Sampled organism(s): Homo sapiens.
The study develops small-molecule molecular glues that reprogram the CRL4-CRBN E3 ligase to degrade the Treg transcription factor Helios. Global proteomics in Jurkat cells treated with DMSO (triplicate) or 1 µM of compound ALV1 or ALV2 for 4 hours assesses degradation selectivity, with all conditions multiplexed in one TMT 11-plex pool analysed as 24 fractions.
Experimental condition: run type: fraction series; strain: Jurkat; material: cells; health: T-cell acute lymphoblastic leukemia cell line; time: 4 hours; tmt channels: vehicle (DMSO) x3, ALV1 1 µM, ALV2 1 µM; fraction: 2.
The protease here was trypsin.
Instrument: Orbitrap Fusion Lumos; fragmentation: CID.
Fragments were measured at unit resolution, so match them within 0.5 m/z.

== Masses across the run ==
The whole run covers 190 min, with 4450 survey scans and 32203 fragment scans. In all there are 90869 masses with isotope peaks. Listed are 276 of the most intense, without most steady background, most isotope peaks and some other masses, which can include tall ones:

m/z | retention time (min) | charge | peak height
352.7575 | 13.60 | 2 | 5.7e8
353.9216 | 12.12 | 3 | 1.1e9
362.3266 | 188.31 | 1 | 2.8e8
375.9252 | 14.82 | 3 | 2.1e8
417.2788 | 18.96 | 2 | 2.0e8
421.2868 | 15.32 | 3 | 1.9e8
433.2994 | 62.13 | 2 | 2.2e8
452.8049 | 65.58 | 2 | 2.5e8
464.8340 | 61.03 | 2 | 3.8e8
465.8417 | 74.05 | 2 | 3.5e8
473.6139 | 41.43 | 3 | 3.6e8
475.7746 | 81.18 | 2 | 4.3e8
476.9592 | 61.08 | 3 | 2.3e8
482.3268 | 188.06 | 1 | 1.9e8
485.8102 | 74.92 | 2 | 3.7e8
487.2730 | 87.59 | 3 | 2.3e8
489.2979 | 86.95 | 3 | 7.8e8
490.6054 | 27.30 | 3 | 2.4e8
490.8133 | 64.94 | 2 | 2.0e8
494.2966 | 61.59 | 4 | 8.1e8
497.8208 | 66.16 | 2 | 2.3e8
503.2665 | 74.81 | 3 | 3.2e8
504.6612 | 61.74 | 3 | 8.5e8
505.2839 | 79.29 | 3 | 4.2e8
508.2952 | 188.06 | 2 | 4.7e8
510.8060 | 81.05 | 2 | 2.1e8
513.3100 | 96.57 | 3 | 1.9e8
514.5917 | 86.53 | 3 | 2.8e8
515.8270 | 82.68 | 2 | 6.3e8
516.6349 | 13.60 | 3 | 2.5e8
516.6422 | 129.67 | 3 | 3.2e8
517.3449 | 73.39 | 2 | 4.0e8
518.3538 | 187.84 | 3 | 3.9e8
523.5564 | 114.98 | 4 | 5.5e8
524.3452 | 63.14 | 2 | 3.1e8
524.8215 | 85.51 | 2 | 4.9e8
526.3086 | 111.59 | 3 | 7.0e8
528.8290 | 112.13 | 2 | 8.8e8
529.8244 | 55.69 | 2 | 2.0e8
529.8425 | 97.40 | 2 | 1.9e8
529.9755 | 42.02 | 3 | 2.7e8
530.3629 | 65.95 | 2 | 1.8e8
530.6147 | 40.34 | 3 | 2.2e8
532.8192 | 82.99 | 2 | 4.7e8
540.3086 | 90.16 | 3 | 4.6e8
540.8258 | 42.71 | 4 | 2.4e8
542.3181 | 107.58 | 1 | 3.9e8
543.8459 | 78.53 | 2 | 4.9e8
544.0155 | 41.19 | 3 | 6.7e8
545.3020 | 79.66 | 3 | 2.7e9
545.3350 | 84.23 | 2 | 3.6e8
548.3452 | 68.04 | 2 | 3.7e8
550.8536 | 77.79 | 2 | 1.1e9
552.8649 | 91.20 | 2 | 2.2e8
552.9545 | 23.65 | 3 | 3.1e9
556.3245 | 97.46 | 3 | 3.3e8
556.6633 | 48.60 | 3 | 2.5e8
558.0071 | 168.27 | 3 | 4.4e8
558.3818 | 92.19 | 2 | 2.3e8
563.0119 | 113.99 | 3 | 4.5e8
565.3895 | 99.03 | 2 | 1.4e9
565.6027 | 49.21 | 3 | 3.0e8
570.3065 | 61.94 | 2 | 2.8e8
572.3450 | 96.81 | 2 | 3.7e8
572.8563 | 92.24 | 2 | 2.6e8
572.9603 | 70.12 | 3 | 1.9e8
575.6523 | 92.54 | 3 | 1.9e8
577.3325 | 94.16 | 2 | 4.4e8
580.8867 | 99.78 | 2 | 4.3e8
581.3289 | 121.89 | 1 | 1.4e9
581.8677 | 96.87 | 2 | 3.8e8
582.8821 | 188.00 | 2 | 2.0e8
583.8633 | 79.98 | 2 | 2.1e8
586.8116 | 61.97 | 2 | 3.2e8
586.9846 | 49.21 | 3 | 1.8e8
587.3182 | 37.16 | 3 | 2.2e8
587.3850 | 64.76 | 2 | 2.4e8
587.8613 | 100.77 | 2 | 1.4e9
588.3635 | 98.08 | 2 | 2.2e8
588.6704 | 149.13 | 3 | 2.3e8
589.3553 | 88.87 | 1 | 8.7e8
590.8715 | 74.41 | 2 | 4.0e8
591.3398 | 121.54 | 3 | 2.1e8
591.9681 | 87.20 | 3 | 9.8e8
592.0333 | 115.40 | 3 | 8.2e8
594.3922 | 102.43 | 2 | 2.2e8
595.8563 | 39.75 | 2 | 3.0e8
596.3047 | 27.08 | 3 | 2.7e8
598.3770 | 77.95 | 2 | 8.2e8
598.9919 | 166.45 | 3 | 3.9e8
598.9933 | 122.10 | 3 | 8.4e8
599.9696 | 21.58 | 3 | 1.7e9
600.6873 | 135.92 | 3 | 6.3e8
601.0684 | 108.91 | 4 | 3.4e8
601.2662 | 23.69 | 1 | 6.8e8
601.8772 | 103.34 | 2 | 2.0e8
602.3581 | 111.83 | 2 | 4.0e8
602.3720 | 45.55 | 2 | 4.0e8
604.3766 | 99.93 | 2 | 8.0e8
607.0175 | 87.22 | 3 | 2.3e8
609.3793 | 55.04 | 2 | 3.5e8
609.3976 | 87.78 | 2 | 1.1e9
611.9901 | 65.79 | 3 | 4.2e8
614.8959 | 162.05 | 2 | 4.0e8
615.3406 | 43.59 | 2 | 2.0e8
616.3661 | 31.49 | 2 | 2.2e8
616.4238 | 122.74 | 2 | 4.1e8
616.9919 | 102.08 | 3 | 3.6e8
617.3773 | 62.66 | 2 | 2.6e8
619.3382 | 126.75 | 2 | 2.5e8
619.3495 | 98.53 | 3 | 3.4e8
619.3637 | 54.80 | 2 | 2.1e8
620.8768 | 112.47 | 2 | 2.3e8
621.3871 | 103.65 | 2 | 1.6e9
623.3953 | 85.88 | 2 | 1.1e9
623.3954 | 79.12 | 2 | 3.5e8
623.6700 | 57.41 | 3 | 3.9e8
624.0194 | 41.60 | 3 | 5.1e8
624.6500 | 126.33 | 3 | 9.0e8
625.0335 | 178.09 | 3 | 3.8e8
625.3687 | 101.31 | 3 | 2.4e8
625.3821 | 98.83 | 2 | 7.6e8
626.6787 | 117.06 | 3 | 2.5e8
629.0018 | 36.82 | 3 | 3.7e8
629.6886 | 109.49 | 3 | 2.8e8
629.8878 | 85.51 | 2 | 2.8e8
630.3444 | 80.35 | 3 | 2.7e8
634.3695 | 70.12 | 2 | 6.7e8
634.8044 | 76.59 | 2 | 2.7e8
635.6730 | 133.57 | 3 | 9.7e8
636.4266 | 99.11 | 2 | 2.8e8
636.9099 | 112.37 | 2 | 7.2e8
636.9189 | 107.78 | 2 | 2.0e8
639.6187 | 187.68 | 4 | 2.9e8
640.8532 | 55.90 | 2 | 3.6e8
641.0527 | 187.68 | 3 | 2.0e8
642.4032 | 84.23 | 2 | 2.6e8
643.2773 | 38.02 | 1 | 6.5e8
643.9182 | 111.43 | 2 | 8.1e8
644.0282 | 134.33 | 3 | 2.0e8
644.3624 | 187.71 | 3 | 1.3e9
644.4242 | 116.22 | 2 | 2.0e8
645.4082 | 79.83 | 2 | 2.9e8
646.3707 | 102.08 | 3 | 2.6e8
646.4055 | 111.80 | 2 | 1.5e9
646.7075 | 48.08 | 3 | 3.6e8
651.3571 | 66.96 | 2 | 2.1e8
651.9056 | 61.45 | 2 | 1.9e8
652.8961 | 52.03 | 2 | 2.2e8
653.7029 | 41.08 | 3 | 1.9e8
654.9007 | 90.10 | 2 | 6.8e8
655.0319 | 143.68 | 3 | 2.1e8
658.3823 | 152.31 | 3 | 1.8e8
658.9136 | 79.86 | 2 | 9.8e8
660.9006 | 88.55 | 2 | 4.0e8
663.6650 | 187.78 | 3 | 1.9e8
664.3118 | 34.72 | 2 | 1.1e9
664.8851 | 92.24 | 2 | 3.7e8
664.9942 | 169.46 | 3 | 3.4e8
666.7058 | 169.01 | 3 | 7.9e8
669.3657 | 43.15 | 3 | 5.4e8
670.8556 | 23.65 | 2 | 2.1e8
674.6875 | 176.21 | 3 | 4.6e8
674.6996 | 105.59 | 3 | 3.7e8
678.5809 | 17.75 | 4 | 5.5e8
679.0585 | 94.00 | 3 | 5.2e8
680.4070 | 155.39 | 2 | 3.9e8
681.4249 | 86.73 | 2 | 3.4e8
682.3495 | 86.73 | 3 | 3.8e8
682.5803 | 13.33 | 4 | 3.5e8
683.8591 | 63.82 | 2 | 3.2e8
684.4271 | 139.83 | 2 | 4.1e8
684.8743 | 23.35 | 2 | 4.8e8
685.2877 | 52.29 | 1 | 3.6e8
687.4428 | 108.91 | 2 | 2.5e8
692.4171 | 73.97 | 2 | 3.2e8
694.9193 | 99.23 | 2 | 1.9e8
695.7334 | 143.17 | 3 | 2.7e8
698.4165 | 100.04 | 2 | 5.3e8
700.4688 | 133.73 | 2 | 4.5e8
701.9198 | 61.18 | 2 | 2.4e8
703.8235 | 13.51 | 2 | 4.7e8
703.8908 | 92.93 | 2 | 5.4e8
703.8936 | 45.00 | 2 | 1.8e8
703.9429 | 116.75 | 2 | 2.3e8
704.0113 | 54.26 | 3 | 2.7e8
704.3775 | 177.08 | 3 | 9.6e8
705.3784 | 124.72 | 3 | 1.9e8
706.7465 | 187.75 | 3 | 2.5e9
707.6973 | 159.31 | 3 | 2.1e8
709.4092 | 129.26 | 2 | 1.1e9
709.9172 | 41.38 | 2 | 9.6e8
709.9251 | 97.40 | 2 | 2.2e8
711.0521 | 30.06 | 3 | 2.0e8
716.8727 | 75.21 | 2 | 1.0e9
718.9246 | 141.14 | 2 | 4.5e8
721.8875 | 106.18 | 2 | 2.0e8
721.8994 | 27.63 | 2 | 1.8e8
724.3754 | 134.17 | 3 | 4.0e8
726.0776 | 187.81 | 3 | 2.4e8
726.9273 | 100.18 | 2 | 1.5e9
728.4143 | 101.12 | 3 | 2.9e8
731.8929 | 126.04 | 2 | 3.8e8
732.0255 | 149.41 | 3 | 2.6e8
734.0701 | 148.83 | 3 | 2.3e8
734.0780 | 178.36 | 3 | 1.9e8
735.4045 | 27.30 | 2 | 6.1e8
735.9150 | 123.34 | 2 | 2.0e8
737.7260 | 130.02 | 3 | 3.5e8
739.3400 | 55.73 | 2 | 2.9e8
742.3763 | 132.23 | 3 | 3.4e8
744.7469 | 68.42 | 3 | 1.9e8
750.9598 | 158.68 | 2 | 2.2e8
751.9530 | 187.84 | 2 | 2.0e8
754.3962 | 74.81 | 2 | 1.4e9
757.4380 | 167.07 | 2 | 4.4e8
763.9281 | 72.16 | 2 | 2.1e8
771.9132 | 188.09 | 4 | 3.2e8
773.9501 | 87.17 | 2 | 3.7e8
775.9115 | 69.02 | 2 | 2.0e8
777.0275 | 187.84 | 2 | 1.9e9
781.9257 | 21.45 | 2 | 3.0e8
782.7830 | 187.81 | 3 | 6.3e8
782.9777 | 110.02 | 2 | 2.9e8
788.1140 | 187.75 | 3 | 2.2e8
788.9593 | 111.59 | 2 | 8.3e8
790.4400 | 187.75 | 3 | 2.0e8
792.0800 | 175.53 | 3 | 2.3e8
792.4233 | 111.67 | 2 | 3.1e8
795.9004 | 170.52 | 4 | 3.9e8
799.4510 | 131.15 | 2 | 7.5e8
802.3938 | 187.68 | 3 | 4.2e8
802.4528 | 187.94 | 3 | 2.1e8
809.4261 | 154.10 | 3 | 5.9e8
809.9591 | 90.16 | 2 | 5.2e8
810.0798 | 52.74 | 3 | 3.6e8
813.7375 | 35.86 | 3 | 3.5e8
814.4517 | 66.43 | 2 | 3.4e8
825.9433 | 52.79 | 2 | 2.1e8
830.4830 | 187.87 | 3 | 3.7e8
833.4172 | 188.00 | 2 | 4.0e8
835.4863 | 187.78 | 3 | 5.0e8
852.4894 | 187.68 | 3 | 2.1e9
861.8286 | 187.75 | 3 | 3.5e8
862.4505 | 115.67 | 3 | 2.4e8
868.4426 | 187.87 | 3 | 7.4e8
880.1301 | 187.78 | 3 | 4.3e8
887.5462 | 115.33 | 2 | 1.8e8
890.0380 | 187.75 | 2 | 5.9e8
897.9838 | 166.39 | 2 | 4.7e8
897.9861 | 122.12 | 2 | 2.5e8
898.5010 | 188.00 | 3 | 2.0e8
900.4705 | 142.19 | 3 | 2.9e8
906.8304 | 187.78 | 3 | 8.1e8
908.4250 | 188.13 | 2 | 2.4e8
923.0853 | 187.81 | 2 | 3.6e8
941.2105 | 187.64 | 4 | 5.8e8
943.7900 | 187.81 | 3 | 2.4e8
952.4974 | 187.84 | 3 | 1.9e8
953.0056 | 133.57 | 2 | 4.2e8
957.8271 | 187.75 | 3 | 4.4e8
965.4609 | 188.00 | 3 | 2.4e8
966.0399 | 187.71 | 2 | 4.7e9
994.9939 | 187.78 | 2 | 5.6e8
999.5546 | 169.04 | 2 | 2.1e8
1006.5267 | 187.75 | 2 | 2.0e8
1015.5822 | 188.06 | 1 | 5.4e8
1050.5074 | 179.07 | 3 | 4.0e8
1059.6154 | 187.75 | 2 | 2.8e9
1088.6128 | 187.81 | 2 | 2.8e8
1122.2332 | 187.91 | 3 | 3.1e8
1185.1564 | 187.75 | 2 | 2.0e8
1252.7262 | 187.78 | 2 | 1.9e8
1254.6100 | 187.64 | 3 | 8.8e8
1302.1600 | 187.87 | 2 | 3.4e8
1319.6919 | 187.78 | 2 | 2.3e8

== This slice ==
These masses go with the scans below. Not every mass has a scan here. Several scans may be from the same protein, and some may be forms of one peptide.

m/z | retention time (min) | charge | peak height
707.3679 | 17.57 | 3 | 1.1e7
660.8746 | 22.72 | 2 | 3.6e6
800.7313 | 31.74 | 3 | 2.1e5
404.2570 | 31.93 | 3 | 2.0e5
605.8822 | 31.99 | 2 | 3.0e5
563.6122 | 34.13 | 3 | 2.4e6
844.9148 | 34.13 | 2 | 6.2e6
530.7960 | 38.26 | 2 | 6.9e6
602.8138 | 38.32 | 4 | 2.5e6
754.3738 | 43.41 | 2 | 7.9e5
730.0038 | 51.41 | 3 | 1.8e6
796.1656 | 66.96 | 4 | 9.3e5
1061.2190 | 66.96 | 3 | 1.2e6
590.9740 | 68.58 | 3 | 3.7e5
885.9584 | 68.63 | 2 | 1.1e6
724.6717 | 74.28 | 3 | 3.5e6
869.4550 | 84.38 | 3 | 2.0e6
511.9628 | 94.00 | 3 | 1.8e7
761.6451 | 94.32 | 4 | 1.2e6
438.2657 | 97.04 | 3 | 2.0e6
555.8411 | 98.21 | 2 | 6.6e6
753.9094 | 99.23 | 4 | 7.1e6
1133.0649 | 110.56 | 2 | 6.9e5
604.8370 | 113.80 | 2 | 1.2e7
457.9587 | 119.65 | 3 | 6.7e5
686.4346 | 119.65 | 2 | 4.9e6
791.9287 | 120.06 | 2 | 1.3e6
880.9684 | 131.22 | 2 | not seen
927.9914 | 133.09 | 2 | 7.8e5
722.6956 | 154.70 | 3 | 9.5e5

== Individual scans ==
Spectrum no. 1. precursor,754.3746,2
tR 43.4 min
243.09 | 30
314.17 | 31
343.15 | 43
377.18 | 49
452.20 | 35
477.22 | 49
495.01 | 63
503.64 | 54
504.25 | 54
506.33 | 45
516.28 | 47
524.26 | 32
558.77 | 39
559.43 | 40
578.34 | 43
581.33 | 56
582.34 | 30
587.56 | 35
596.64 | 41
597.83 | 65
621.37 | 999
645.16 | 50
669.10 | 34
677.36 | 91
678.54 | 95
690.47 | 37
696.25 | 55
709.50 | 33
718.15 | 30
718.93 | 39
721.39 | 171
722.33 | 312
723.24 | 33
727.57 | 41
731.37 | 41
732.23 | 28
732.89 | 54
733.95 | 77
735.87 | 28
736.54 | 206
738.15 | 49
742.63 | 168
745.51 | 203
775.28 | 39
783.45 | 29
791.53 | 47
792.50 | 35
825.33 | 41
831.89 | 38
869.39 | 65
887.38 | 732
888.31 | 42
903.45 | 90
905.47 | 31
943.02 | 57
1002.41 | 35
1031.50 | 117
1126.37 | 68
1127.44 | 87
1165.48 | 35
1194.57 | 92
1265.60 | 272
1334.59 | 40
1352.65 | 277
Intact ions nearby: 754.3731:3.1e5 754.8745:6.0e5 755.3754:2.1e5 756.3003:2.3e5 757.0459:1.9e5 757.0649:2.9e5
Peaks accounted for:
y2: 243.09
y3: 314.17
y4: 477.22
y8: 887.38
y9: 1002.41
y10: 1165.48
b1: 343.15
b2: 506.33
b3: 621.37
b5: 775.28
b6: 903.45
b7: 1031.50
b8: 1194.57
b9: 1265.60
b10: 1352.65
y8-H2O: 869.39
b10-H2O: 1334.59
a4: 690.47
prec-H2O++: 745.51
y8 isotope: 888.31
Candidate peptides:
1) (tmt)-LYDPGQQYASH (very strong)
Protein: Rho GTPase-activating protein 45 (ARHGAP45, Q92619)

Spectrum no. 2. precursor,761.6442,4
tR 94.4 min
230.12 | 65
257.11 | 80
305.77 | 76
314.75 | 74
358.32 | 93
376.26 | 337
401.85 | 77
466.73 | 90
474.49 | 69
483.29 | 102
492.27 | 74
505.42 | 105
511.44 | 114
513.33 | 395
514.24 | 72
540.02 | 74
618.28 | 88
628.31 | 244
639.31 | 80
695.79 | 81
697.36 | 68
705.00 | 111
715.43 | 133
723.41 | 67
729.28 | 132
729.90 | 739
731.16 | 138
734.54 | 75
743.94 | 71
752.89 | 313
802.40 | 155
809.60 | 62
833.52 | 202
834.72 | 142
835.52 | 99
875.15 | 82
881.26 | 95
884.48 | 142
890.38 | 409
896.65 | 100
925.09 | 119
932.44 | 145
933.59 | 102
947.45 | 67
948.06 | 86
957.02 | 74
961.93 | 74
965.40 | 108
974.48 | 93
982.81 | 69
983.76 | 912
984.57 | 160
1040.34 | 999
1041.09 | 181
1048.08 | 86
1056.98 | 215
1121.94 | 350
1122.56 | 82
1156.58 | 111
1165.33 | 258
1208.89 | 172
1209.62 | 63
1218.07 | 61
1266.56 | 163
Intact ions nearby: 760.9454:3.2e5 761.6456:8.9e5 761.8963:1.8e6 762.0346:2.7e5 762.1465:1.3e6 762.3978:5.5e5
Peaks accounted for:
y1: 376.26
y2: 513.33
y2++: 257.11
y3: 628.31
y3++: 314.75
y4: 715.43
y5: 802.40
y5++: 401.85
y6: 965.40
y6++: 483.29
y7++: 540.02
y11+++: 511.44
y16++: 1056.98
y16+++: 705.00
y19+++: 809.60
b4: 618.28
b6: 833.52
b7: 932.44
b16++: 983.76
b17++: 1040.34
b18++: 1121.94
b19++: 1165.33
b20++: 1208.89
b21++: 1266.56
b22+++: 890.38
y4-H2O: 697.36
b15-H2O++: 925.09
y4++ or y1-H2O: 358.32
b19-NH3++ or b19-H2O++: 1156.58
y2 isotope: 514.24
b7 isotope: 933.59
Candidate peptides:
1) (tmt)-SLSTTNVFAC(cam)SDRPTVIYSSN(deam)HK(tmt) (very strong)
Protein: DNA damage-binding protein 1 (DDB1, Q16531)

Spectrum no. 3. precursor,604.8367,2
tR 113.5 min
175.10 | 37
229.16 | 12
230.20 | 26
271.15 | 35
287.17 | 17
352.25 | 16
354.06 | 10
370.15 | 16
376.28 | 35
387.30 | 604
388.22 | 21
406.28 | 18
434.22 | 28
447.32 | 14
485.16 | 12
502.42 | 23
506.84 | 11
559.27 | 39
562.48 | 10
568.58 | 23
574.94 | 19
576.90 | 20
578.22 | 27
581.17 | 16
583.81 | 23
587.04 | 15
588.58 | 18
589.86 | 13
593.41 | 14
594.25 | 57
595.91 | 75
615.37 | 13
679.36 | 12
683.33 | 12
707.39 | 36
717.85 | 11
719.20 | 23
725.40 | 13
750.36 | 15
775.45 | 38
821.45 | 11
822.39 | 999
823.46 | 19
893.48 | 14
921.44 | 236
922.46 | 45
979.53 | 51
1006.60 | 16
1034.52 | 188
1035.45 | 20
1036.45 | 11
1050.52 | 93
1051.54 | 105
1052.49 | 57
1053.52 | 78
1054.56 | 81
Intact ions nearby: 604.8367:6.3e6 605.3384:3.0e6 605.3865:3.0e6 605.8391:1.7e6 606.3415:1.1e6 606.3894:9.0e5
Peaks accounted for:
y1: 175.10
y3: 387.30
y4: 502.42
y6: 775.45
b2: 434.22
b3: 594.25
b4: 707.39
b5: 822.39
b6: 921.44
b7: 1034.52
y2-NH3: 271.15
prec-H2O++: 595.91
b5 isotope: 823.46
b7 isotope: 1035.45
Candidate peptides:
1) (tmt)-GFC(cam)LDVIR (very strong)
Protein: Breast cancer metastasis-suppressor 1 (BRMS1, Q9HCU9)

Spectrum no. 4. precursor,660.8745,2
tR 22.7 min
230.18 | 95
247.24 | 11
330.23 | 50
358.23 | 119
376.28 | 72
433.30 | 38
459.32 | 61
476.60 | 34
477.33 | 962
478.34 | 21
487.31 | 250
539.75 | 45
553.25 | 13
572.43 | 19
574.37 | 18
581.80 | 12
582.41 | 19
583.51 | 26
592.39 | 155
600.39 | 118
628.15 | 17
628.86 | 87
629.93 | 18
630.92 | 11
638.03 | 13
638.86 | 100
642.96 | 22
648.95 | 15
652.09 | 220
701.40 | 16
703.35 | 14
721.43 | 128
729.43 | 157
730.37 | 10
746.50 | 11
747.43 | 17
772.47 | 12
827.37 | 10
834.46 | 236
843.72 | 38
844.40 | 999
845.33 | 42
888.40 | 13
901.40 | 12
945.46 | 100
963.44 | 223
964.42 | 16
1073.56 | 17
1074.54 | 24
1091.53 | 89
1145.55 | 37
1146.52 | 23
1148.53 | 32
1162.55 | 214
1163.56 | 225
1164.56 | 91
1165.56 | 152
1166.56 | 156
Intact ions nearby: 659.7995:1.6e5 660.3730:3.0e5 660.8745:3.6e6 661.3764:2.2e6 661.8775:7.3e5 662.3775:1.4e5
Peaks accounted for:
y1: 376.28
y2: 477.33
y3: 592.39
y4: 721.43
y5: 834.46
y6: 963.44
b1: 358.23
b2: 487.31
b3: 600.39
b4: 729.43
b5: 844.40
b6: 945.46
b3-NH3: 583.51
a1: 330.23
prec-H2O++: 652.09
y2 isotope: 478.34
b4 isotope: 730.37
b5 isotope: 845.33
y6 isotope: 964.42
Candidate peptides:
1) (tmt)-QELEDTK(tmt) (very strong)
Protein: Rho GTPase-activating protein 45 (ARHGAP45, Q92619)

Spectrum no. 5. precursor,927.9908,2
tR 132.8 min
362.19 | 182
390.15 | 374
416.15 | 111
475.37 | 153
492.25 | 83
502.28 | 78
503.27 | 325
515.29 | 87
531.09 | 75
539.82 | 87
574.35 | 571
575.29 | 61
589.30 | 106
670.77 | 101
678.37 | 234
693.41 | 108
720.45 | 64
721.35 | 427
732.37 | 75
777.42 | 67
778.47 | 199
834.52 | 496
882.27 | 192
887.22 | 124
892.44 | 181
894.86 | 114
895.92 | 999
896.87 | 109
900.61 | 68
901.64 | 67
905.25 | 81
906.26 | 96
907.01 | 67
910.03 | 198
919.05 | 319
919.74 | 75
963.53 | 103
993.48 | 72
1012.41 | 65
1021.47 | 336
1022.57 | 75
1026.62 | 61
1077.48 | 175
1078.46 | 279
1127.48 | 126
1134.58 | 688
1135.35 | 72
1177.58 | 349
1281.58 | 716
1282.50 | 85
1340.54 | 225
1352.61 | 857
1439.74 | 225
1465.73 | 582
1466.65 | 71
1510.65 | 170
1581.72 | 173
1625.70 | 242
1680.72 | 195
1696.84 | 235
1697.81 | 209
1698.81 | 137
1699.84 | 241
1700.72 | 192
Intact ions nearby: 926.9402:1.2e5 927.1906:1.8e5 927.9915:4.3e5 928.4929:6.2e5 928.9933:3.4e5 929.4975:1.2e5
Peaks accounted for:
y4: 416.15
y5: 515.29
y6: 678.37
y7: 777.42
y8: 834.52
y9: 963.53
y10: 1077.48
y11: 1134.58
y12: 1281.58
y13: 1352.61
y14: 1465.73
b1: 390.15
b2: 503.27
b3: 574.35
b4: 721.35
b5: 778.47
b6: 892.44
b7: 1021.47
b8: 1078.46
b9: 1177.58
b10: 1340.54
b11: 1439.74
b12: 1510.65
b13: 1581.72
b14: 1680.72
a1: 362.19
a2: 475.37
a4: 693.41
a7: 993.48
prec-H2O++: 919.05
prec-NH3++: 919.74
b3 isotope: 575.29
b7 isotope: 1022.57
y12 isotope: 1282.50
y14 isotope: 1466.65
Candidate peptides:
1) (tmt)-C(cam)IAFGNEGVYVAAVR (very strong)
Protein: WD repeat-containing protein 75 (WDR75, Q8IWA0)

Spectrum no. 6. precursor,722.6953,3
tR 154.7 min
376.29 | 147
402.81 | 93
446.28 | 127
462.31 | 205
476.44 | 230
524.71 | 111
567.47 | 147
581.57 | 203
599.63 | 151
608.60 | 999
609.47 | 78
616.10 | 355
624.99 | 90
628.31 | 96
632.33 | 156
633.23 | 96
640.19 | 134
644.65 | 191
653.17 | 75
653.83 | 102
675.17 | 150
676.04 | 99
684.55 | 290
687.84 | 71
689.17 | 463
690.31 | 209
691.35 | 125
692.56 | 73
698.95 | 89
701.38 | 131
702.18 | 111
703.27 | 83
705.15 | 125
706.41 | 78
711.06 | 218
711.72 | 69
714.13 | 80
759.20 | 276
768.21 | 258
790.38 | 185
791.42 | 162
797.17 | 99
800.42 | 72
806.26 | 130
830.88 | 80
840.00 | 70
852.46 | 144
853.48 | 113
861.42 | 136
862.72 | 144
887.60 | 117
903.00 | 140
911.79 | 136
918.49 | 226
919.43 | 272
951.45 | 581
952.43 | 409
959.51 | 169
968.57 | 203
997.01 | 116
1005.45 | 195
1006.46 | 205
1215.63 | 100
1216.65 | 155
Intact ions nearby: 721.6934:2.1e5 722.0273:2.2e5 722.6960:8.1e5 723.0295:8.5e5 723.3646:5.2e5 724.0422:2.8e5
Peaks accounted for:
y4: 446.28
y5: 632.33
y7: 790.38
y8: 861.42
y9: 918.49
y10: 1005.45
y12: 1215.63
y12++: 608.60
b6++: 402.81
b7: 951.45
b7++: 476.44
b8++: 524.71
b9++: 581.57
b10++: 624.99
b11++: 653.17
b12++: 689.17
b6-H3PO4: 706.41
b10-H2O++: 616.10
b16-H3PO4++: 862.72
y6-H2O or y14-H2O++: 701.38
b7 isotope: 952.43
Candidate peptides:
1) (tmt)-HAS(ph)AAGFPLSGAASWTLGR (strong)
Protein: Rho GTPase-activating protein 45 (ARHGAP45, Q92619)

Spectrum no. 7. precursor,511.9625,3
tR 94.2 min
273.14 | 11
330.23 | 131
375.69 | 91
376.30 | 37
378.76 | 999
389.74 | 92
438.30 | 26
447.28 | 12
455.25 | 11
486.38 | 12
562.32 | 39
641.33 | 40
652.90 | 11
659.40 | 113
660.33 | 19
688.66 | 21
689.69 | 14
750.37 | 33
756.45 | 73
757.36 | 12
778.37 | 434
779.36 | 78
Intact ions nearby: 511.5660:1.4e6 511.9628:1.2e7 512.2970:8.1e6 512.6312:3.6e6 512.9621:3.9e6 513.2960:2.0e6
Peaks accounted for:
y1: 376.30
y2: 562.32
y3: 659.40
y3++: 330.23
y4: 756.45
y4++: 378.76
b2: 455.25
b4: 778.37
b4++: 389.74
y3 isotope: 660.33
y4 isotope: 757.36
b4 isotope: 779.36
Candidate peptides:
1) (tmt)-PQWHPPWK(tmt) (very strong)
Protein: Pleiotropic regulator 1 (PLRG1, O43660)

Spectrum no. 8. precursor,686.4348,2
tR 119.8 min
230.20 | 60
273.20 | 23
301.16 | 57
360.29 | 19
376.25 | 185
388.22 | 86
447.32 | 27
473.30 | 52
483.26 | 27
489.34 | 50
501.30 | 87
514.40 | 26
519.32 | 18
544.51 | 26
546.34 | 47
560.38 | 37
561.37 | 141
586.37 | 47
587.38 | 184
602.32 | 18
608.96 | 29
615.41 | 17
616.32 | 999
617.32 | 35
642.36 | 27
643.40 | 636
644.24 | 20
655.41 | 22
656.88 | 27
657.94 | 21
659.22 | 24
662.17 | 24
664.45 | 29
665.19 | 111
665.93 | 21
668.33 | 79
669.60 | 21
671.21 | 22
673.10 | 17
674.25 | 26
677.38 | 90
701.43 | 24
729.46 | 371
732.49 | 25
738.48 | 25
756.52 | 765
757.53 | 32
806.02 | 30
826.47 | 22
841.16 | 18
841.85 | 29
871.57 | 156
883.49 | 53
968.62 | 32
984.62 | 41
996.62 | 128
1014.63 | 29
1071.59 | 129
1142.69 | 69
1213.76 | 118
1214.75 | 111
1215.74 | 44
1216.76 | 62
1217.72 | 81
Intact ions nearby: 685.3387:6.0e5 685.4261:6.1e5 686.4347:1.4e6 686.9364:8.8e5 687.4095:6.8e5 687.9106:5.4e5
Peaks accounted for:
y1: 376.25
y2: 489.34
y3: 546.34
y4: 643.40
y5: 756.52
y6: 871.57
y7: 984.62
y8: 1071.59
b1: 301.16
b2: 388.22
b3: 501.30
b4: 616.32
b5: 729.46
b6: 826.47
b7: 883.49
b8: 996.62
y5-H2O: 738.48
b3-H2O: 483.26
a1: 273.20
a2: 360.29
a3: 473.30
a5: 701.43
a8: 968.62
prec-H2O++: 677.38
b4 isotope: 617.32
y4 isotope: 644.24
y5 isotope: 757.53
Candidate peptides:
1) (tmt)-ASIDLPGIK(tmt) (very strong)
Protein: DNA damage-binding protein 1 (DDB1, Q16531)

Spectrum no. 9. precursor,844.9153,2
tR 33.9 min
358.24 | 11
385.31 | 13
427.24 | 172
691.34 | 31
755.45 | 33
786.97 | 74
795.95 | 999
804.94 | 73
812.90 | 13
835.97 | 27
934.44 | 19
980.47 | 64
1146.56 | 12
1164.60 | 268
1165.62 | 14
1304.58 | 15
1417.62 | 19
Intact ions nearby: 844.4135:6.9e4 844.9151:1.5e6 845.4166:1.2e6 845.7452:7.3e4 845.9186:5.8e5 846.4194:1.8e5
Peaks accounted for:
y3: 385.31
y7: 755.45
y9: 980.47
y11: 1164.60
b2: 358.24
b7: 934.44
b11: 1304.58
b12: 1417.62
y11-H2O: 1146.56
b3-H3PO4: 427.24
b5-H2O: 691.34
prec-H3PO4++: 795.95
prec-H2O++: 835.97
y11 isotope: 1165.62
Candidate peptides:
1) (tmt)-AGS(ph)PSPQPSGELPR (strong)
Protein: Rho GTPase-activating protein 45 (ARHGAP45, Q92619)

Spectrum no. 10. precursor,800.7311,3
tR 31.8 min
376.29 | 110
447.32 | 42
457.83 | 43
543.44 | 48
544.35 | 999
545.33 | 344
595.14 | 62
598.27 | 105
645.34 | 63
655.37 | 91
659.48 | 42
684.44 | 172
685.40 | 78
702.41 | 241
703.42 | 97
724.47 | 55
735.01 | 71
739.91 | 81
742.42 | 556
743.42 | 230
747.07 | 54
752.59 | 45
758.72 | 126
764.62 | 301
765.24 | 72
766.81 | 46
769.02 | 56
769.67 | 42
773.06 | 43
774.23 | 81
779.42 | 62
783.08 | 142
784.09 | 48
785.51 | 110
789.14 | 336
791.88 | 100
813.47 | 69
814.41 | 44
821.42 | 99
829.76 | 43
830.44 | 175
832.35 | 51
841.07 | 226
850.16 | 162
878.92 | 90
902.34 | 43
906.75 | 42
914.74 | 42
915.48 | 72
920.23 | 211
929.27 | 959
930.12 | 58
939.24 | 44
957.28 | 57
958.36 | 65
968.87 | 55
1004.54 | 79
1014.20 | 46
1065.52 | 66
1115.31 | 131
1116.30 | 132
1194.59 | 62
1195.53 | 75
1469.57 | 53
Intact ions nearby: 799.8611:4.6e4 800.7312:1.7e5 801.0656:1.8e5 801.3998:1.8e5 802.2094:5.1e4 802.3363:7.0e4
Peaks accounted for:
y1: 376.29
y2: 447.32
y3: 544.35
y4: 645.34
y5: 702.41
b5: 655.37
b6: 742.42
b9: 1065.52
b10: 1194.59
b13++: 735.01
b14++: 785.51
b15++: 850.16
b17++: 929.27
y5-H2O: 684.44
y6-H2O: 813.47
y7-NH3: 915.48
b15-H2O++: 841.07
b4 or b10++: 598.27
y3 isotope: 545.33
y5 isotope: 703.42
b6 isotope: 743.42
Candidate peptides:
1) (tmt)-PEAAGSPPEEGGC(cam)TEGTPAK(tmt) (very strong)
Protein: Rho GTPase-activating protein 45 (ARHGAP45, Q92619)

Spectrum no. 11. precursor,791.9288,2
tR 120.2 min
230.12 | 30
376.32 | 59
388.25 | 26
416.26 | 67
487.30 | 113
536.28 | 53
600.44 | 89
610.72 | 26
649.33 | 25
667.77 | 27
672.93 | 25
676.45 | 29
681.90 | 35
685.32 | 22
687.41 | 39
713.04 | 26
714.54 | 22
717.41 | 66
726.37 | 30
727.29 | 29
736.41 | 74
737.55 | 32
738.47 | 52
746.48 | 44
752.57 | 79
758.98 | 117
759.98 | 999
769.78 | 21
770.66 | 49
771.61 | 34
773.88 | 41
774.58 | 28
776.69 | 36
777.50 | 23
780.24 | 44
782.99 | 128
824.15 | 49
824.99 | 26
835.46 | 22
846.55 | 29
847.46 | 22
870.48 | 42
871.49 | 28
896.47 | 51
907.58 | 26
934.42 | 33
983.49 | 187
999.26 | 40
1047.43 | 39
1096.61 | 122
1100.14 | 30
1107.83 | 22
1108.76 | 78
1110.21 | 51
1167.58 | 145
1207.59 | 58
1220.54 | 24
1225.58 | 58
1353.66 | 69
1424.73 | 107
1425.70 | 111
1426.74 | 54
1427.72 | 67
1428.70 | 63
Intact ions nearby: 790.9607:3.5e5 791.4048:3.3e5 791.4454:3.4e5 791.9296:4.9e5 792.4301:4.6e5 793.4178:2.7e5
Peaks accounted for:
y1: 376.32
y2: 536.28
y3: 649.33
y4: 736.41
y5: 896.47
y6: 983.49
y7: 1096.61
y8: 1167.58
b1: 416.26
b2: 487.30
b3: 600.44
b4: 687.41
b5: 847.46
b6: 934.42
b7: 1047.43
b8: 1207.59
a1: 388.25
prec-H2O++: 782.99
y4 isotope: 737.55
Candidate peptides:
1) (tmt)-WALSC(cam)SLC(cam)K(tmt) (very strong)
Protein: E3 ubiquitin-protein ligase Jade-2 (JADE2, Q9NQC1)

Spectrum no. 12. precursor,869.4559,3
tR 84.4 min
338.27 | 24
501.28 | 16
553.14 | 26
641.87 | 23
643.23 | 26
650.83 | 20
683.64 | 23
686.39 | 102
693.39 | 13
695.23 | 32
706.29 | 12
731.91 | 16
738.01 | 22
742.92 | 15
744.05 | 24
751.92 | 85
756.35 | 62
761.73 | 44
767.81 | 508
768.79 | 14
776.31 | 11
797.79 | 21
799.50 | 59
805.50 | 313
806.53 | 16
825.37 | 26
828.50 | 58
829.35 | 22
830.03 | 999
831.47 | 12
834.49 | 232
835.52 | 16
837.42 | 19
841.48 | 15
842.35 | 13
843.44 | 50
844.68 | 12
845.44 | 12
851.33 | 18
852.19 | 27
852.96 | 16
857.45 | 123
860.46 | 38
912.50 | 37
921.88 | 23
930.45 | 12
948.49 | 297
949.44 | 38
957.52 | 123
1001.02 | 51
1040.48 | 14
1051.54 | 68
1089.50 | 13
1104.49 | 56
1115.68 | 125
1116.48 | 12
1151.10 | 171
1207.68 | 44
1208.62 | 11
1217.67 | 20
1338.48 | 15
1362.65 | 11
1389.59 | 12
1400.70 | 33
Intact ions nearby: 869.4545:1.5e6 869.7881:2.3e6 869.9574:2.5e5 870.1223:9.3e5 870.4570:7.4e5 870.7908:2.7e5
Peaks accounted for:
y10: 948.49
y11: 1104.49
b13++: 751.92
b14++: 830.03
b16++: 921.88
b17++: 957.52
b18++: 1001.02
b19++: 1051.54
b20++: 1115.68
b21++: 1151.10
b22++: 1207.68
y9-NH3: 834.49
b12-H2O++ or y14-H2O++: 686.39
y9-NH3 isotope: 835.52
y10 isotope: 949.44
Candidate peptides:
1) (tmt)-IEVQDTSGGTTALRPSASTQALSS (very strong)
Protein: DNA damage-binding protein 1 (DDB1, Q16531)

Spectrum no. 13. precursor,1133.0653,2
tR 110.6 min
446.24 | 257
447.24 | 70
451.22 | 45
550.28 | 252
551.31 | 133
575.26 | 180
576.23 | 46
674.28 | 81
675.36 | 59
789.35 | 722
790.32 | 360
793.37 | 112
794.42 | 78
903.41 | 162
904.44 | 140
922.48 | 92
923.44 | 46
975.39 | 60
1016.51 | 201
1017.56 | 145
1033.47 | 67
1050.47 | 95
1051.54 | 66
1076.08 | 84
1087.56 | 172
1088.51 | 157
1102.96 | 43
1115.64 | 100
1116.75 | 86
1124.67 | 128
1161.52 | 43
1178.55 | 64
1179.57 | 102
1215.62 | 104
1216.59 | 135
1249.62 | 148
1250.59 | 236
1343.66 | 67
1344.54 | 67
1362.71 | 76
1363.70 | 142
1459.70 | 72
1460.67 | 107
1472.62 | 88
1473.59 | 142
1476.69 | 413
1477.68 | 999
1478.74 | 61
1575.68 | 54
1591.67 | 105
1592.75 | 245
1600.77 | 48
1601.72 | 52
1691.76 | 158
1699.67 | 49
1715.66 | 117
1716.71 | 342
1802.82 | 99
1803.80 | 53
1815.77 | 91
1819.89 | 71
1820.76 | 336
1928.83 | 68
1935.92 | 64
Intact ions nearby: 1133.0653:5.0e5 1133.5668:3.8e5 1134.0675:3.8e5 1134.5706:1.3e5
Peaks accounted for:
y3: 451.22
y4: 550.28
y6: 793.37
y7: 922.48
y8: 1050.47
y9: 1178.55
y10: 1249.62
y11: 1362.71
y12: 1476.69
y13: 1591.67
y15: 1819.89
b2: 446.24
b3: 575.26
b4: 674.28
b5: 789.35
b6: 903.41
b7: 1016.51
b8: 1087.56
b9: 1215.62
b10: 1343.66
b11: 1472.62
b12: 1600.77
b13: 1715.66
y8-NH3: 1033.47
y9-NH3: 1161.52
y11-H2O: 1344.54
y12-NH3: 1459.70
y15-NH3: 1802.82
b2 isotope: 447.24
b3 isotope: 576.23
b5 isotope: 790.32
y7 isotope: 923.44
b7 isotope: 1017.56
y8 isotope: 1051.54
b12 isotope: 1601.72
y15-NH3 isotope: 1803.80
Candidate peptides:
1) (tmt)-TDEVDNLAQQEQDVLYR (very strong)
Protein: E3 ubiquitin-protein ligase Jade-2 (JADE2, Q9NQC1)

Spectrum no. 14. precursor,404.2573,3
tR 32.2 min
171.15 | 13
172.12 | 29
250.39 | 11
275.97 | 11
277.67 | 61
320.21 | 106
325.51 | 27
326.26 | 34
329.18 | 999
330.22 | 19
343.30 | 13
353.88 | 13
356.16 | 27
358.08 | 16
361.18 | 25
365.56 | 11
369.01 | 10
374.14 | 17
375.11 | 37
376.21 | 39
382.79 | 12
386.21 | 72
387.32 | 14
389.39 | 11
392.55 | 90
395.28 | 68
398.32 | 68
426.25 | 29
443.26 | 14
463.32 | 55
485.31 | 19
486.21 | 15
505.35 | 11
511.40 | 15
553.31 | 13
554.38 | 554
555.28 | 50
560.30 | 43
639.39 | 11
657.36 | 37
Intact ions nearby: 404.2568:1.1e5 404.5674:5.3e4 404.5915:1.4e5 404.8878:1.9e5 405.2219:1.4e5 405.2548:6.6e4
Peaks accounted for:
y1: 376.21
y2: 463.32
y3: 560.30
y4: 657.36
y4++: 329.18
b2: 426.25
b3: 554.38
b4++: 326.26
y4-H2O++: 320.21
b3 isotope: 555.28
Candidate peptides:
1) (tmt)-PVQPPSK(tmt) (very strong)
Protein: Breast cancer metastasis-suppressor 1 (BRMS1, Q9HCU9)

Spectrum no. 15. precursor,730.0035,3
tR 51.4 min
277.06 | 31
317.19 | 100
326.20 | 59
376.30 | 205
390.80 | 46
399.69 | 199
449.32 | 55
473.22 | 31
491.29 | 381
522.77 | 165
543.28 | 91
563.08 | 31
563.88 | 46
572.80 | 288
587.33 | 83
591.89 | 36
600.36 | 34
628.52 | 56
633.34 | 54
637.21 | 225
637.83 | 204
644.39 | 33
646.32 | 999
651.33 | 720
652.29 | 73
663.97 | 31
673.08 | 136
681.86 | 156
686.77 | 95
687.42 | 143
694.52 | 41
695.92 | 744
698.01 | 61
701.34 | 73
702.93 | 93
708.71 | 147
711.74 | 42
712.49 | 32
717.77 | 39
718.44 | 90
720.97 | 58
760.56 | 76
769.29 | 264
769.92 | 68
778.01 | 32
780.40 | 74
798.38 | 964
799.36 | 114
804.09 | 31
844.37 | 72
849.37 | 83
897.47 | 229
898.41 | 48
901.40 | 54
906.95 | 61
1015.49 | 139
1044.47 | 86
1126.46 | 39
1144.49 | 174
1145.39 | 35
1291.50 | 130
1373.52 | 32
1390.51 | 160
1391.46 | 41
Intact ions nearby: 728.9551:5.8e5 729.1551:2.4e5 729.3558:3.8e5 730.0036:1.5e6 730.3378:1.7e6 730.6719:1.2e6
Peaks accounted for:
y1: 376.30
y2: 491.29
y3: 651.33
y3++: 326.20
y4: 798.38
y4++: 399.69
y5: 897.47
y5++: 449.32
y6: 1044.47
y6++: 522.77
y7++: 587.33
y8++: 644.39
y9++: 673.08
b1: 317.19
b3: 543.28
b4: 600.36
b6: 844.37
b7: 901.40
b8: 1015.49
b9: 1144.49
b9++: 572.80
b10: 1291.50
b10++: 646.32
b11: 1390.51
b11++: 695.92
b12++: 769.29
b13++: 849.37
b14++: 906.95
y2-H2O: 473.22
y3-H2O: 633.34
y4-H2O: 780.40
y9-H2O++: 663.97
b9-H2O: 1126.46
b9-H2O++: 563.88
b10-H2O++: 637.21
b11-H2O++: 686.77
a5: 701.34
y3 isotope: 652.29
y4 isotope: 799.36
y5 isotope: 898.41
b9 isotope: 1145.39
b11 isotope: 1391.46
Candidate peptides:
1) (tmt)-SPEGEDGNEM(ox)VFC(cam)DK(tmt) (very strong)
Protein: E3 ubiquitin-protein ligase Jade-2 (JADE2, Q9NQC1)

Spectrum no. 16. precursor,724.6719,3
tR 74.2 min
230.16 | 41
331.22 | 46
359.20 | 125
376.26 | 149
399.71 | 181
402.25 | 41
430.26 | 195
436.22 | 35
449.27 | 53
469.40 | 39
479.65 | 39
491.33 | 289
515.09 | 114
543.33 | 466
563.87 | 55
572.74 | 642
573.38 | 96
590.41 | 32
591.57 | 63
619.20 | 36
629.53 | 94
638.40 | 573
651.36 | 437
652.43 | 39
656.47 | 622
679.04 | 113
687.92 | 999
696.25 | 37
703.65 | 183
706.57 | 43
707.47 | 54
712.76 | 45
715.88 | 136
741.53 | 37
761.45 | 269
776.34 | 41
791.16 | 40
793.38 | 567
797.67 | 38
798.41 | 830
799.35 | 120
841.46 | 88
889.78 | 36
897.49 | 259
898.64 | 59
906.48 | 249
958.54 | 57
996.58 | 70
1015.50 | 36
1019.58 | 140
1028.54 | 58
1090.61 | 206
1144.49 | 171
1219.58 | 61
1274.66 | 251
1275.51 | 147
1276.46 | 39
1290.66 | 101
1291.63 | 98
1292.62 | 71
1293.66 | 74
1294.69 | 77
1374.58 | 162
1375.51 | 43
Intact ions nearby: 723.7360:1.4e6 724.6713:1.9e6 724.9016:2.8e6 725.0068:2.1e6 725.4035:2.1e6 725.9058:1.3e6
Compared with scan 15, the neutral mass is about 15.99 Da lighter. Shared peaks include scan 15's b9++, y1, y2, y3, y4, y4++, y5 and y5++. Shifted by that mass, divided by the ion's charge: that scan's b10++ to 638.40, b11 to 1374.58, b11++ to 687.92, b12++ to 761.45, b13++ to 841.46.
Peaks accounted for:
y1: 376.26
y2: 491.33
y3: 651.36
y4: 798.41
y4++: 399.71
y5: 897.49
y5++: 449.27
y6: 1028.54
y6++: 515.09
b3: 543.33
b8: 1015.50
b9: 1144.49
b9++: 572.74
b10++: 638.40
b11: 1374.58
b11++: 687.92
b12++: 761.45
b13++: 841.46
y1-NH3: 359.20
b9-H2O++: 563.87
b10-H2O++: 629.53
b11-H2O++: 679.04
y3 isotope: 652.43
y4 isotope: 799.35
y5 isotope: 898.64
b11 isotope: 1375.51
Candidate peptides:
1) (tmt)-SPEGEDGNEMVFC(cam)DK(tmt) (very strong)
Protein: E3 ubiquitin-protein ligase Jade-2 (JADE2, Q9NQC1)

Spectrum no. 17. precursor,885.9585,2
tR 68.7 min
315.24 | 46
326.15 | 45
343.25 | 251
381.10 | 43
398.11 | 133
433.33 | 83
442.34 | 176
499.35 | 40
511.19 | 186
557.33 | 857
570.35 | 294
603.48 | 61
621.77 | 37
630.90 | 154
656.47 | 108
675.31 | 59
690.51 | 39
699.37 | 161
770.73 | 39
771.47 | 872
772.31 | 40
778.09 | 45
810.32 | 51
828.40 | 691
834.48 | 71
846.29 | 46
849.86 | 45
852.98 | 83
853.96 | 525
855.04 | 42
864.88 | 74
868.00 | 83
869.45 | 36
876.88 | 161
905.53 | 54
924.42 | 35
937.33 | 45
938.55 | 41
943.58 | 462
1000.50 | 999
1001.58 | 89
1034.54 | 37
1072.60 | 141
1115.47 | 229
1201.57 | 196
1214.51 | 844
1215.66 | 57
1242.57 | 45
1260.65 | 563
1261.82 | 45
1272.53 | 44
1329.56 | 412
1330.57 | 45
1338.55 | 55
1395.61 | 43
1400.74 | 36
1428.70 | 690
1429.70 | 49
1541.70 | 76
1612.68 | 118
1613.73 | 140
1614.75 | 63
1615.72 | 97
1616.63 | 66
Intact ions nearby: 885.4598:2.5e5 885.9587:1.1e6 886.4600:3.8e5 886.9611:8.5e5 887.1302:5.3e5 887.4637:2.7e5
Peaks accounted for:
y5: 499.35
y6: 570.35
y7: 699.37
y8: 828.40
y10: 1000.50
y11: 1115.47
y12: 1214.51
y13: 1329.56
y14: 1428.70
b3: 557.33
b4: 656.47
b5: 771.47
b8: 1072.60
b9: 1201.57
b10: 1272.53
y3-NH3: 326.15
a1: 315.24
a12: 1400.74
y3 or b1: 343.25
b2 or y4: 442.34
y9 or b7: 943.58
prec-H2O++: 876.88
b5 isotope: 772.31
y10 isotope: 1001.58
y12 isotope: 1215.66
y13 isotope: 1330.57
y14 isotope: 1429.70
Candidate peptides:
1) (tmt)-LVDVDGDEEAGVPAR (very strong)
Protein: Isoform 3 of RasGAP-activating-like protein 1 (RASAL1, O95294-3)

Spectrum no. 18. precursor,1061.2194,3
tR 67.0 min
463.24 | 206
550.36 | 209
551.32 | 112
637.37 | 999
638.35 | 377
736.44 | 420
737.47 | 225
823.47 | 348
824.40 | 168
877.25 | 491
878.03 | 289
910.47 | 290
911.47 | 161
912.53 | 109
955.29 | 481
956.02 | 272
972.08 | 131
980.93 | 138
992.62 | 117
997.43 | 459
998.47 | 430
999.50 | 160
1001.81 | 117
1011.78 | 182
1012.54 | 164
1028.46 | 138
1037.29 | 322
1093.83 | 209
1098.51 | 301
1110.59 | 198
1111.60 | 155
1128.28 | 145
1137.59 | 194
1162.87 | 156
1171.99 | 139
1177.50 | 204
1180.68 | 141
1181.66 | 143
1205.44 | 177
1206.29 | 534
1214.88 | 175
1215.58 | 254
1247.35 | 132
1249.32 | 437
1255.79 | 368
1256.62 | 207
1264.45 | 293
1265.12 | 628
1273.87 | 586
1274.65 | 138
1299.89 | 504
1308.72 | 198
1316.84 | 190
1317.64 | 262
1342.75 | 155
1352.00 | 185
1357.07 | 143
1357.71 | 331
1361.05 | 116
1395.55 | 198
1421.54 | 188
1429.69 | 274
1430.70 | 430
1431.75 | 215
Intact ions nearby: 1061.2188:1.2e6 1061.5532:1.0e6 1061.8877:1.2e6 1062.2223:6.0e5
Peaks accounted for:
y2: 463.24
y3: 550.36
y4: 637.37
y5: 736.44
y6: 823.47
y7: 910.47
y8: 997.43
y9: 1110.59
y10: 1181.66
y16++: 877.25
y17++: 955.29
y18++: 1011.78
y23++: 1205.44
b14: 1429.69
b27++: 1316.84
y4 isotope: 638.35
y5 isotope: 737.47
y6 isotope: 824.40
y7 isotope: 911.47
y9 isotope: 1111.60
Candidate peptides:
1) IEVQDTSGGTTALRPSASTQALSSSVSSSK(tmt) (strong)
Protein: DNA damage-binding protein 1 (DDB1, Q16531)

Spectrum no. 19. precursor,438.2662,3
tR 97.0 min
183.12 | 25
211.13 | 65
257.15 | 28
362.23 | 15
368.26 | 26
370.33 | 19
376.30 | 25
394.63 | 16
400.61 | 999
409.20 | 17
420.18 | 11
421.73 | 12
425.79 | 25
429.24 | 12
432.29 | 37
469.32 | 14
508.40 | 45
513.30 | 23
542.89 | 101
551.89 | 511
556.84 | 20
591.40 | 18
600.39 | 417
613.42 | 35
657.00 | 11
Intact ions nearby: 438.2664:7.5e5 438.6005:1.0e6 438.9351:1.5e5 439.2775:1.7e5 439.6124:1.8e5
Peaks accounted for:
y1: 376.30
y2: 513.30
y2++: 257.15
y6++: 508.40
y7++: 551.89
y7+++: 368.26
y8++: 600.39
b2: 211.13
y5-H2O++: 425.79
y7-H2O++: 542.89
a2: 183.12
b7++ or y8+++: 400.61
prec-H2O+++: 432.29
Candidate peptides:
1) LPSFELLHK(tmt) (very strong)
Protein: DNA damage-binding protein 1 (DDB1, Q16531)

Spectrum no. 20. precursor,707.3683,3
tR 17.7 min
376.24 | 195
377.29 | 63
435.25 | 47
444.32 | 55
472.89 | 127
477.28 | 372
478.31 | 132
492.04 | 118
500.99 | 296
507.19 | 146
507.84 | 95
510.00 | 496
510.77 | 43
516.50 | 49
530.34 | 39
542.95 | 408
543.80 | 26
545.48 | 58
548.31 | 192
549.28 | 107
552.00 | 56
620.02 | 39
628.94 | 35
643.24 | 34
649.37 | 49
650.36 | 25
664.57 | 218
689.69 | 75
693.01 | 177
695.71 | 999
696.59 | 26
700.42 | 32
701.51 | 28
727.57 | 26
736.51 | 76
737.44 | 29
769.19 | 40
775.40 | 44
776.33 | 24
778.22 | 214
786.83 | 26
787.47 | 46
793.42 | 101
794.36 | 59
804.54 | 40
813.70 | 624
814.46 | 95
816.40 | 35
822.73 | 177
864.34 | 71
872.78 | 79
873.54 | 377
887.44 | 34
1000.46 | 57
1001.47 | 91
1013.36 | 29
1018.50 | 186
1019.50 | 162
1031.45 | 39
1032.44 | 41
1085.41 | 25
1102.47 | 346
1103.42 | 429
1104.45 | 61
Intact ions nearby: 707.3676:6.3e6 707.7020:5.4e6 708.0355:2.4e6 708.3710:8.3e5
Peaks accounted for:
y1: 376.24
y2: 477.28
y3: 548.31
y4: 649.37
y6: 793.42
y9: 1018.50
y9++: 510.00
y10++: 545.48
b5: 816.40
b6: 887.44
b7++: 472.89
b8: 1031.45
b9: 1102.47
b12++: 664.57
b13++: 693.01
b15++: 786.83
b16++: 822.73
y3-H2O: 530.34
y6-H2O: 775.40
y9-NH3: 1001.47
y9-H2O++: 500.99
b9-NH3: 1085.41
b9-H2O++: 542.95
y1 isotope: 377.29
y2 isotope: 478.31
y4 isotope: 650.36
y6-H2O isotope: 776.33
y6 isotope: 794.36
Candidate peptides:
1) (tmt)-AEEEQAGSAPGAGSTATK(tmt) (very strong)
Protein: Rho GTPase-activating protein 45 (ARHGAP45, Q92619)

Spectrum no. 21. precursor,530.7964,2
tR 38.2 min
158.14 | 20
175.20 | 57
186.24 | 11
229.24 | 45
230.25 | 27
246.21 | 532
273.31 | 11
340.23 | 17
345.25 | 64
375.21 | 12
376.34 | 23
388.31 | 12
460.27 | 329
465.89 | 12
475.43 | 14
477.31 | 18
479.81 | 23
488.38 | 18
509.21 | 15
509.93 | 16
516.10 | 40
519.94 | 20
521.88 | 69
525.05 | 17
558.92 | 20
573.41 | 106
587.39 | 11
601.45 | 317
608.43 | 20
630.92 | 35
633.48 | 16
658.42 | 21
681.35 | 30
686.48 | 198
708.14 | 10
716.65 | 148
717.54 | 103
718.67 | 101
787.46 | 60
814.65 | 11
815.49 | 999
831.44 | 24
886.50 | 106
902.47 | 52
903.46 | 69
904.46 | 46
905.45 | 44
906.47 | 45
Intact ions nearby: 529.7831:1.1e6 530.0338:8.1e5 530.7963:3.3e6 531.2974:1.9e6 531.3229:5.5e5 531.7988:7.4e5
Peaks accounted for:
y1: 175.20
y2: 246.21
y3: 375.21
y5: 601.45
y6: 716.65
b1: 345.25
b2: 460.27
b3: 573.41
b4: 686.48
b5: 815.49
b6: 886.50
y1-NH3: 158.14
y2-NH3: 229.24
a4: 658.42
a5: 787.46
prec-H2O++: 521.88
Candidate peptides:
1) (tmt)-DDLLEAR (very strong)
Protein: Rho GTPase-activating protein 45 (ARHGAP45, Q92619)

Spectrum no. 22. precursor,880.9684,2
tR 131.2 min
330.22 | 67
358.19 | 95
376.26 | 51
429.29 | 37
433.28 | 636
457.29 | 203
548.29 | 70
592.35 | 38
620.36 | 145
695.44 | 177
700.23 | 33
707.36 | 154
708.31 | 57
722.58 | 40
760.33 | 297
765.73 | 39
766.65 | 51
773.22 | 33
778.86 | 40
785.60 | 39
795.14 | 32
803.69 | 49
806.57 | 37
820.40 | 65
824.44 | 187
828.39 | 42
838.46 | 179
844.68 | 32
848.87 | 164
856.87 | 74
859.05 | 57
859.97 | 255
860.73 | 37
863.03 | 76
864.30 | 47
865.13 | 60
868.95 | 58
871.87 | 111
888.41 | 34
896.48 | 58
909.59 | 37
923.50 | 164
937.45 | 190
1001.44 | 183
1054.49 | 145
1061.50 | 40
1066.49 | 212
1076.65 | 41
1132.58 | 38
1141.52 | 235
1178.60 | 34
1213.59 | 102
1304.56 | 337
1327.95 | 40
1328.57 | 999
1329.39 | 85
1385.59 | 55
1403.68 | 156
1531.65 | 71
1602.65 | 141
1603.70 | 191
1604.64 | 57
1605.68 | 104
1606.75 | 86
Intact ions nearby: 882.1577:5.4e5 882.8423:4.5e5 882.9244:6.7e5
Peaks accounted for:
y1: 376.26
y2: 433.28
y3: 548.29
y4: 695.44
y5: 824.44
y6: 923.50
y7: 1054.49
y8: 1141.52
y9: 1304.56
y10: 1403.68
b2: 358.19
b3: 457.29
b4: 620.36
b5: 707.36
b6: 838.46
b7: 937.45
b8: 1066.49
b9: 1213.59
b10: 1328.57
b11: 1385.59
b6-H2O: 820.40
a2: 330.22
a3: 429.29
a4: 592.35
prec-H2O++: 871.87
b5 isotope: 708.31
b10 isotope: 1329.39
Candidate peptides:
1) (tmt)-GAVYSMVEFN(deam)GK(tmt) (very strong)
Protein: DNA damage-binding protein 1 (DDB1, Q16531)

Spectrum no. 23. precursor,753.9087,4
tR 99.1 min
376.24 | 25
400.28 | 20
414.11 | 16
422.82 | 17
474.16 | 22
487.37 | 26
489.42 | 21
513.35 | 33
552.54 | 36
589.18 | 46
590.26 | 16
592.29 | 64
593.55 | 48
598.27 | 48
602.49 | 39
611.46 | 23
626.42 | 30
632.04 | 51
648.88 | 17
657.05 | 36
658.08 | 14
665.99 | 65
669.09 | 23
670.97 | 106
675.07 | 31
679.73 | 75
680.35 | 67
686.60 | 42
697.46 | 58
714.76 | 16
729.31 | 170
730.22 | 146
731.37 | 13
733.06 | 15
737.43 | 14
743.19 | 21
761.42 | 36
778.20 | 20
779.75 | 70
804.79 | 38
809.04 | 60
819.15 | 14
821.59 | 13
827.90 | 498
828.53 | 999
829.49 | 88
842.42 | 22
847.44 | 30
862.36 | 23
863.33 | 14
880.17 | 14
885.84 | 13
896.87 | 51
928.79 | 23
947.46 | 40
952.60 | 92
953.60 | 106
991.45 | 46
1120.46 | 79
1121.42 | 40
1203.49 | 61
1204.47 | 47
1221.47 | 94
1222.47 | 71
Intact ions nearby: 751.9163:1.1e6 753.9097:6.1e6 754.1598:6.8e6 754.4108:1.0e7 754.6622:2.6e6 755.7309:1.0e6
Peaks accounted for:
y1: 376.24
y2: 489.42
y3: 602.49
y5: 828.53
y10++: 827.90
b2: 474.16
b3: 589.18
b5: 761.42
b6: 862.36
b7: 991.45
b8: 1120.46
b9: 1221.47
b10++: 679.73
b15+++: 729.31
b10-H2O++: 670.97
b3 isotope: 590.26
y5 isotope: 829.49
b6 isotope: 863.33
b8 isotope: 1121.42
b9 isotope: 1222.47
Candidate peptides:
1) (tmt)-EDDTATEETHPVSWK(tmt)PEIIK(tmt) (very strong)
Protein: Pleiotropic regulator 1 (PLRG1, O43660)

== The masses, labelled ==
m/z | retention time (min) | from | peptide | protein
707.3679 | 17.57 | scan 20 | (tmt)-AEEEQAGSAPGAGSTATK(tmt) | ARHGAP45
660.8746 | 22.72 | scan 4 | (tmt)-QELEDTK(tmt) | ARHGAP45
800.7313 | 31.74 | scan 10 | (tmt)-PEAAGSPPEEGGC(cam)TEGTPAK(tmt) | ARHGAP45
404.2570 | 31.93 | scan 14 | (tmt)-PVQPPSK(tmt) | BRMS1
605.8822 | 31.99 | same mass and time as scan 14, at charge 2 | (tmt)-PVQPPSK(tmt) | BRMS1
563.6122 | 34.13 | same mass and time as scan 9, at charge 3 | (tmt)-AGS(ph)PSPQPSGELPR | ARHGAP45
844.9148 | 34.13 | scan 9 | (tmt)-AGS(ph)PSPQPSGELPR | ARHGAP45
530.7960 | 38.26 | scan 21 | (tmt)-DDLLEAR | ARHGAP45
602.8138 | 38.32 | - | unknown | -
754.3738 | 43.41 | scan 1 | (tmt)-LYDPGQQYASH | ARHGAP45
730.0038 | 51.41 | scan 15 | (tmt)-SPEGEDGNEM(ox)VFC(cam)DK(tmt) | JADE2
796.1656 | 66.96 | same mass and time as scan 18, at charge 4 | IEVQDTSGGTTALRPSASTQALSSSVSSSK(tmt) | DDB1
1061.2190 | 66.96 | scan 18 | IEVQDTSGGTTALRPSASTQALSSSVSSSK(tmt) | DDB1
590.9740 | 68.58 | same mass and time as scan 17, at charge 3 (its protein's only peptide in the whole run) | (tmt)-LVDVDGDEEAGVPAR | RASAL1 (rests on one peptide)
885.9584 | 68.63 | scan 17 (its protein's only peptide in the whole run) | (tmt)-LVDVDGDEEAGVPAR | RASAL1 (rests on one peptide)
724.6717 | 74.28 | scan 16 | (tmt)-SPEGEDGNEMVFC(cam)DK(tmt) | JADE2
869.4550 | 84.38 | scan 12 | (tmt)-IEVQDTSGGTTALRPSASTQALSS | DDB1
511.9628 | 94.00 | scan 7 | (tmt)-PQWHPPWK(tmt) | PLRG1
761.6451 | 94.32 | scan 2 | (tmt)-SLSTTNVFAC(cam)SDRPTVIYSSN(deam)HK(tmt) | DDB1
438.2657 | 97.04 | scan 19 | LPSFELLHK(tmt) | DDB1
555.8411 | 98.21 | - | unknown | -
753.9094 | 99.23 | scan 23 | (tmt)-EDDTATEETHPVSWK(tmt)PEIIK(tmt) | PLRG1
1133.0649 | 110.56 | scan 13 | (tmt)-TDEVDNLAQQEQDVLYR | JADE2
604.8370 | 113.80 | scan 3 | (tmt)-GFC(cam)LDVIR | BRMS1
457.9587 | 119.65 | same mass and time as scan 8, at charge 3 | (tmt)-ASIDLPGIK(tmt) | DDB1
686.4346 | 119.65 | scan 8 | (tmt)-ASIDLPGIK(tmt) | DDB1
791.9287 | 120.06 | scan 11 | (tmt)-WALSC(cam)SLC(cam)K(tmt) | JADE2
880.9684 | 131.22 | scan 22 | (tmt)-GAVYSMVEFN(deam)GK(tmt) | DDB1
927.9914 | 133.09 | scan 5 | (tmt)-C(cam)IAFGNEGVYVAAVR | WDR75
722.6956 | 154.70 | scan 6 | (tmt)-HAS(ph)AAGFPLSGAASWTLGR | ARHGAP45

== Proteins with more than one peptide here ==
- Scans 1, 4, 6, 9, 10, 20 and 21: 7 peptides of Rho GTPase-activating protein 45 (ARHGAP45, Q92619). These scans cover residues 21-34, 71-89, 140-146, 426-443, 478-484, 533-543 and 587-606 of its 1136 residues.
- Scans 2, 8, 12, 18, 19 and 22: 6 peptides of DNA damage-binding protein 1 (DDB1, Q16531). These scans cover residues 400-408, 571-579, 643-665, 740-769 and 868-879 of its 1140 residues.
- Scans 3 and 14: 2 peptides of Breast cancer metastasis-suppressor 1 (BRMS1, Q9HCU9). These scans cover residues 2-8 and 124-131 of its 246 residues.
- Scans 7 and 23: 2 peptides of Pleiotropic regulator 1 (PLRG1, O43660). These scans cover residues 188-195 and 491-510 of its 514 residues.
- Scans 11, 13, 15 and 16: 3 peptides of E3 ubiquitin-protein ligase Jade-2 (JADE2, Q9NQC1). These scans cover residues 207-221, 307-315 and 448-464 of its 790 residues.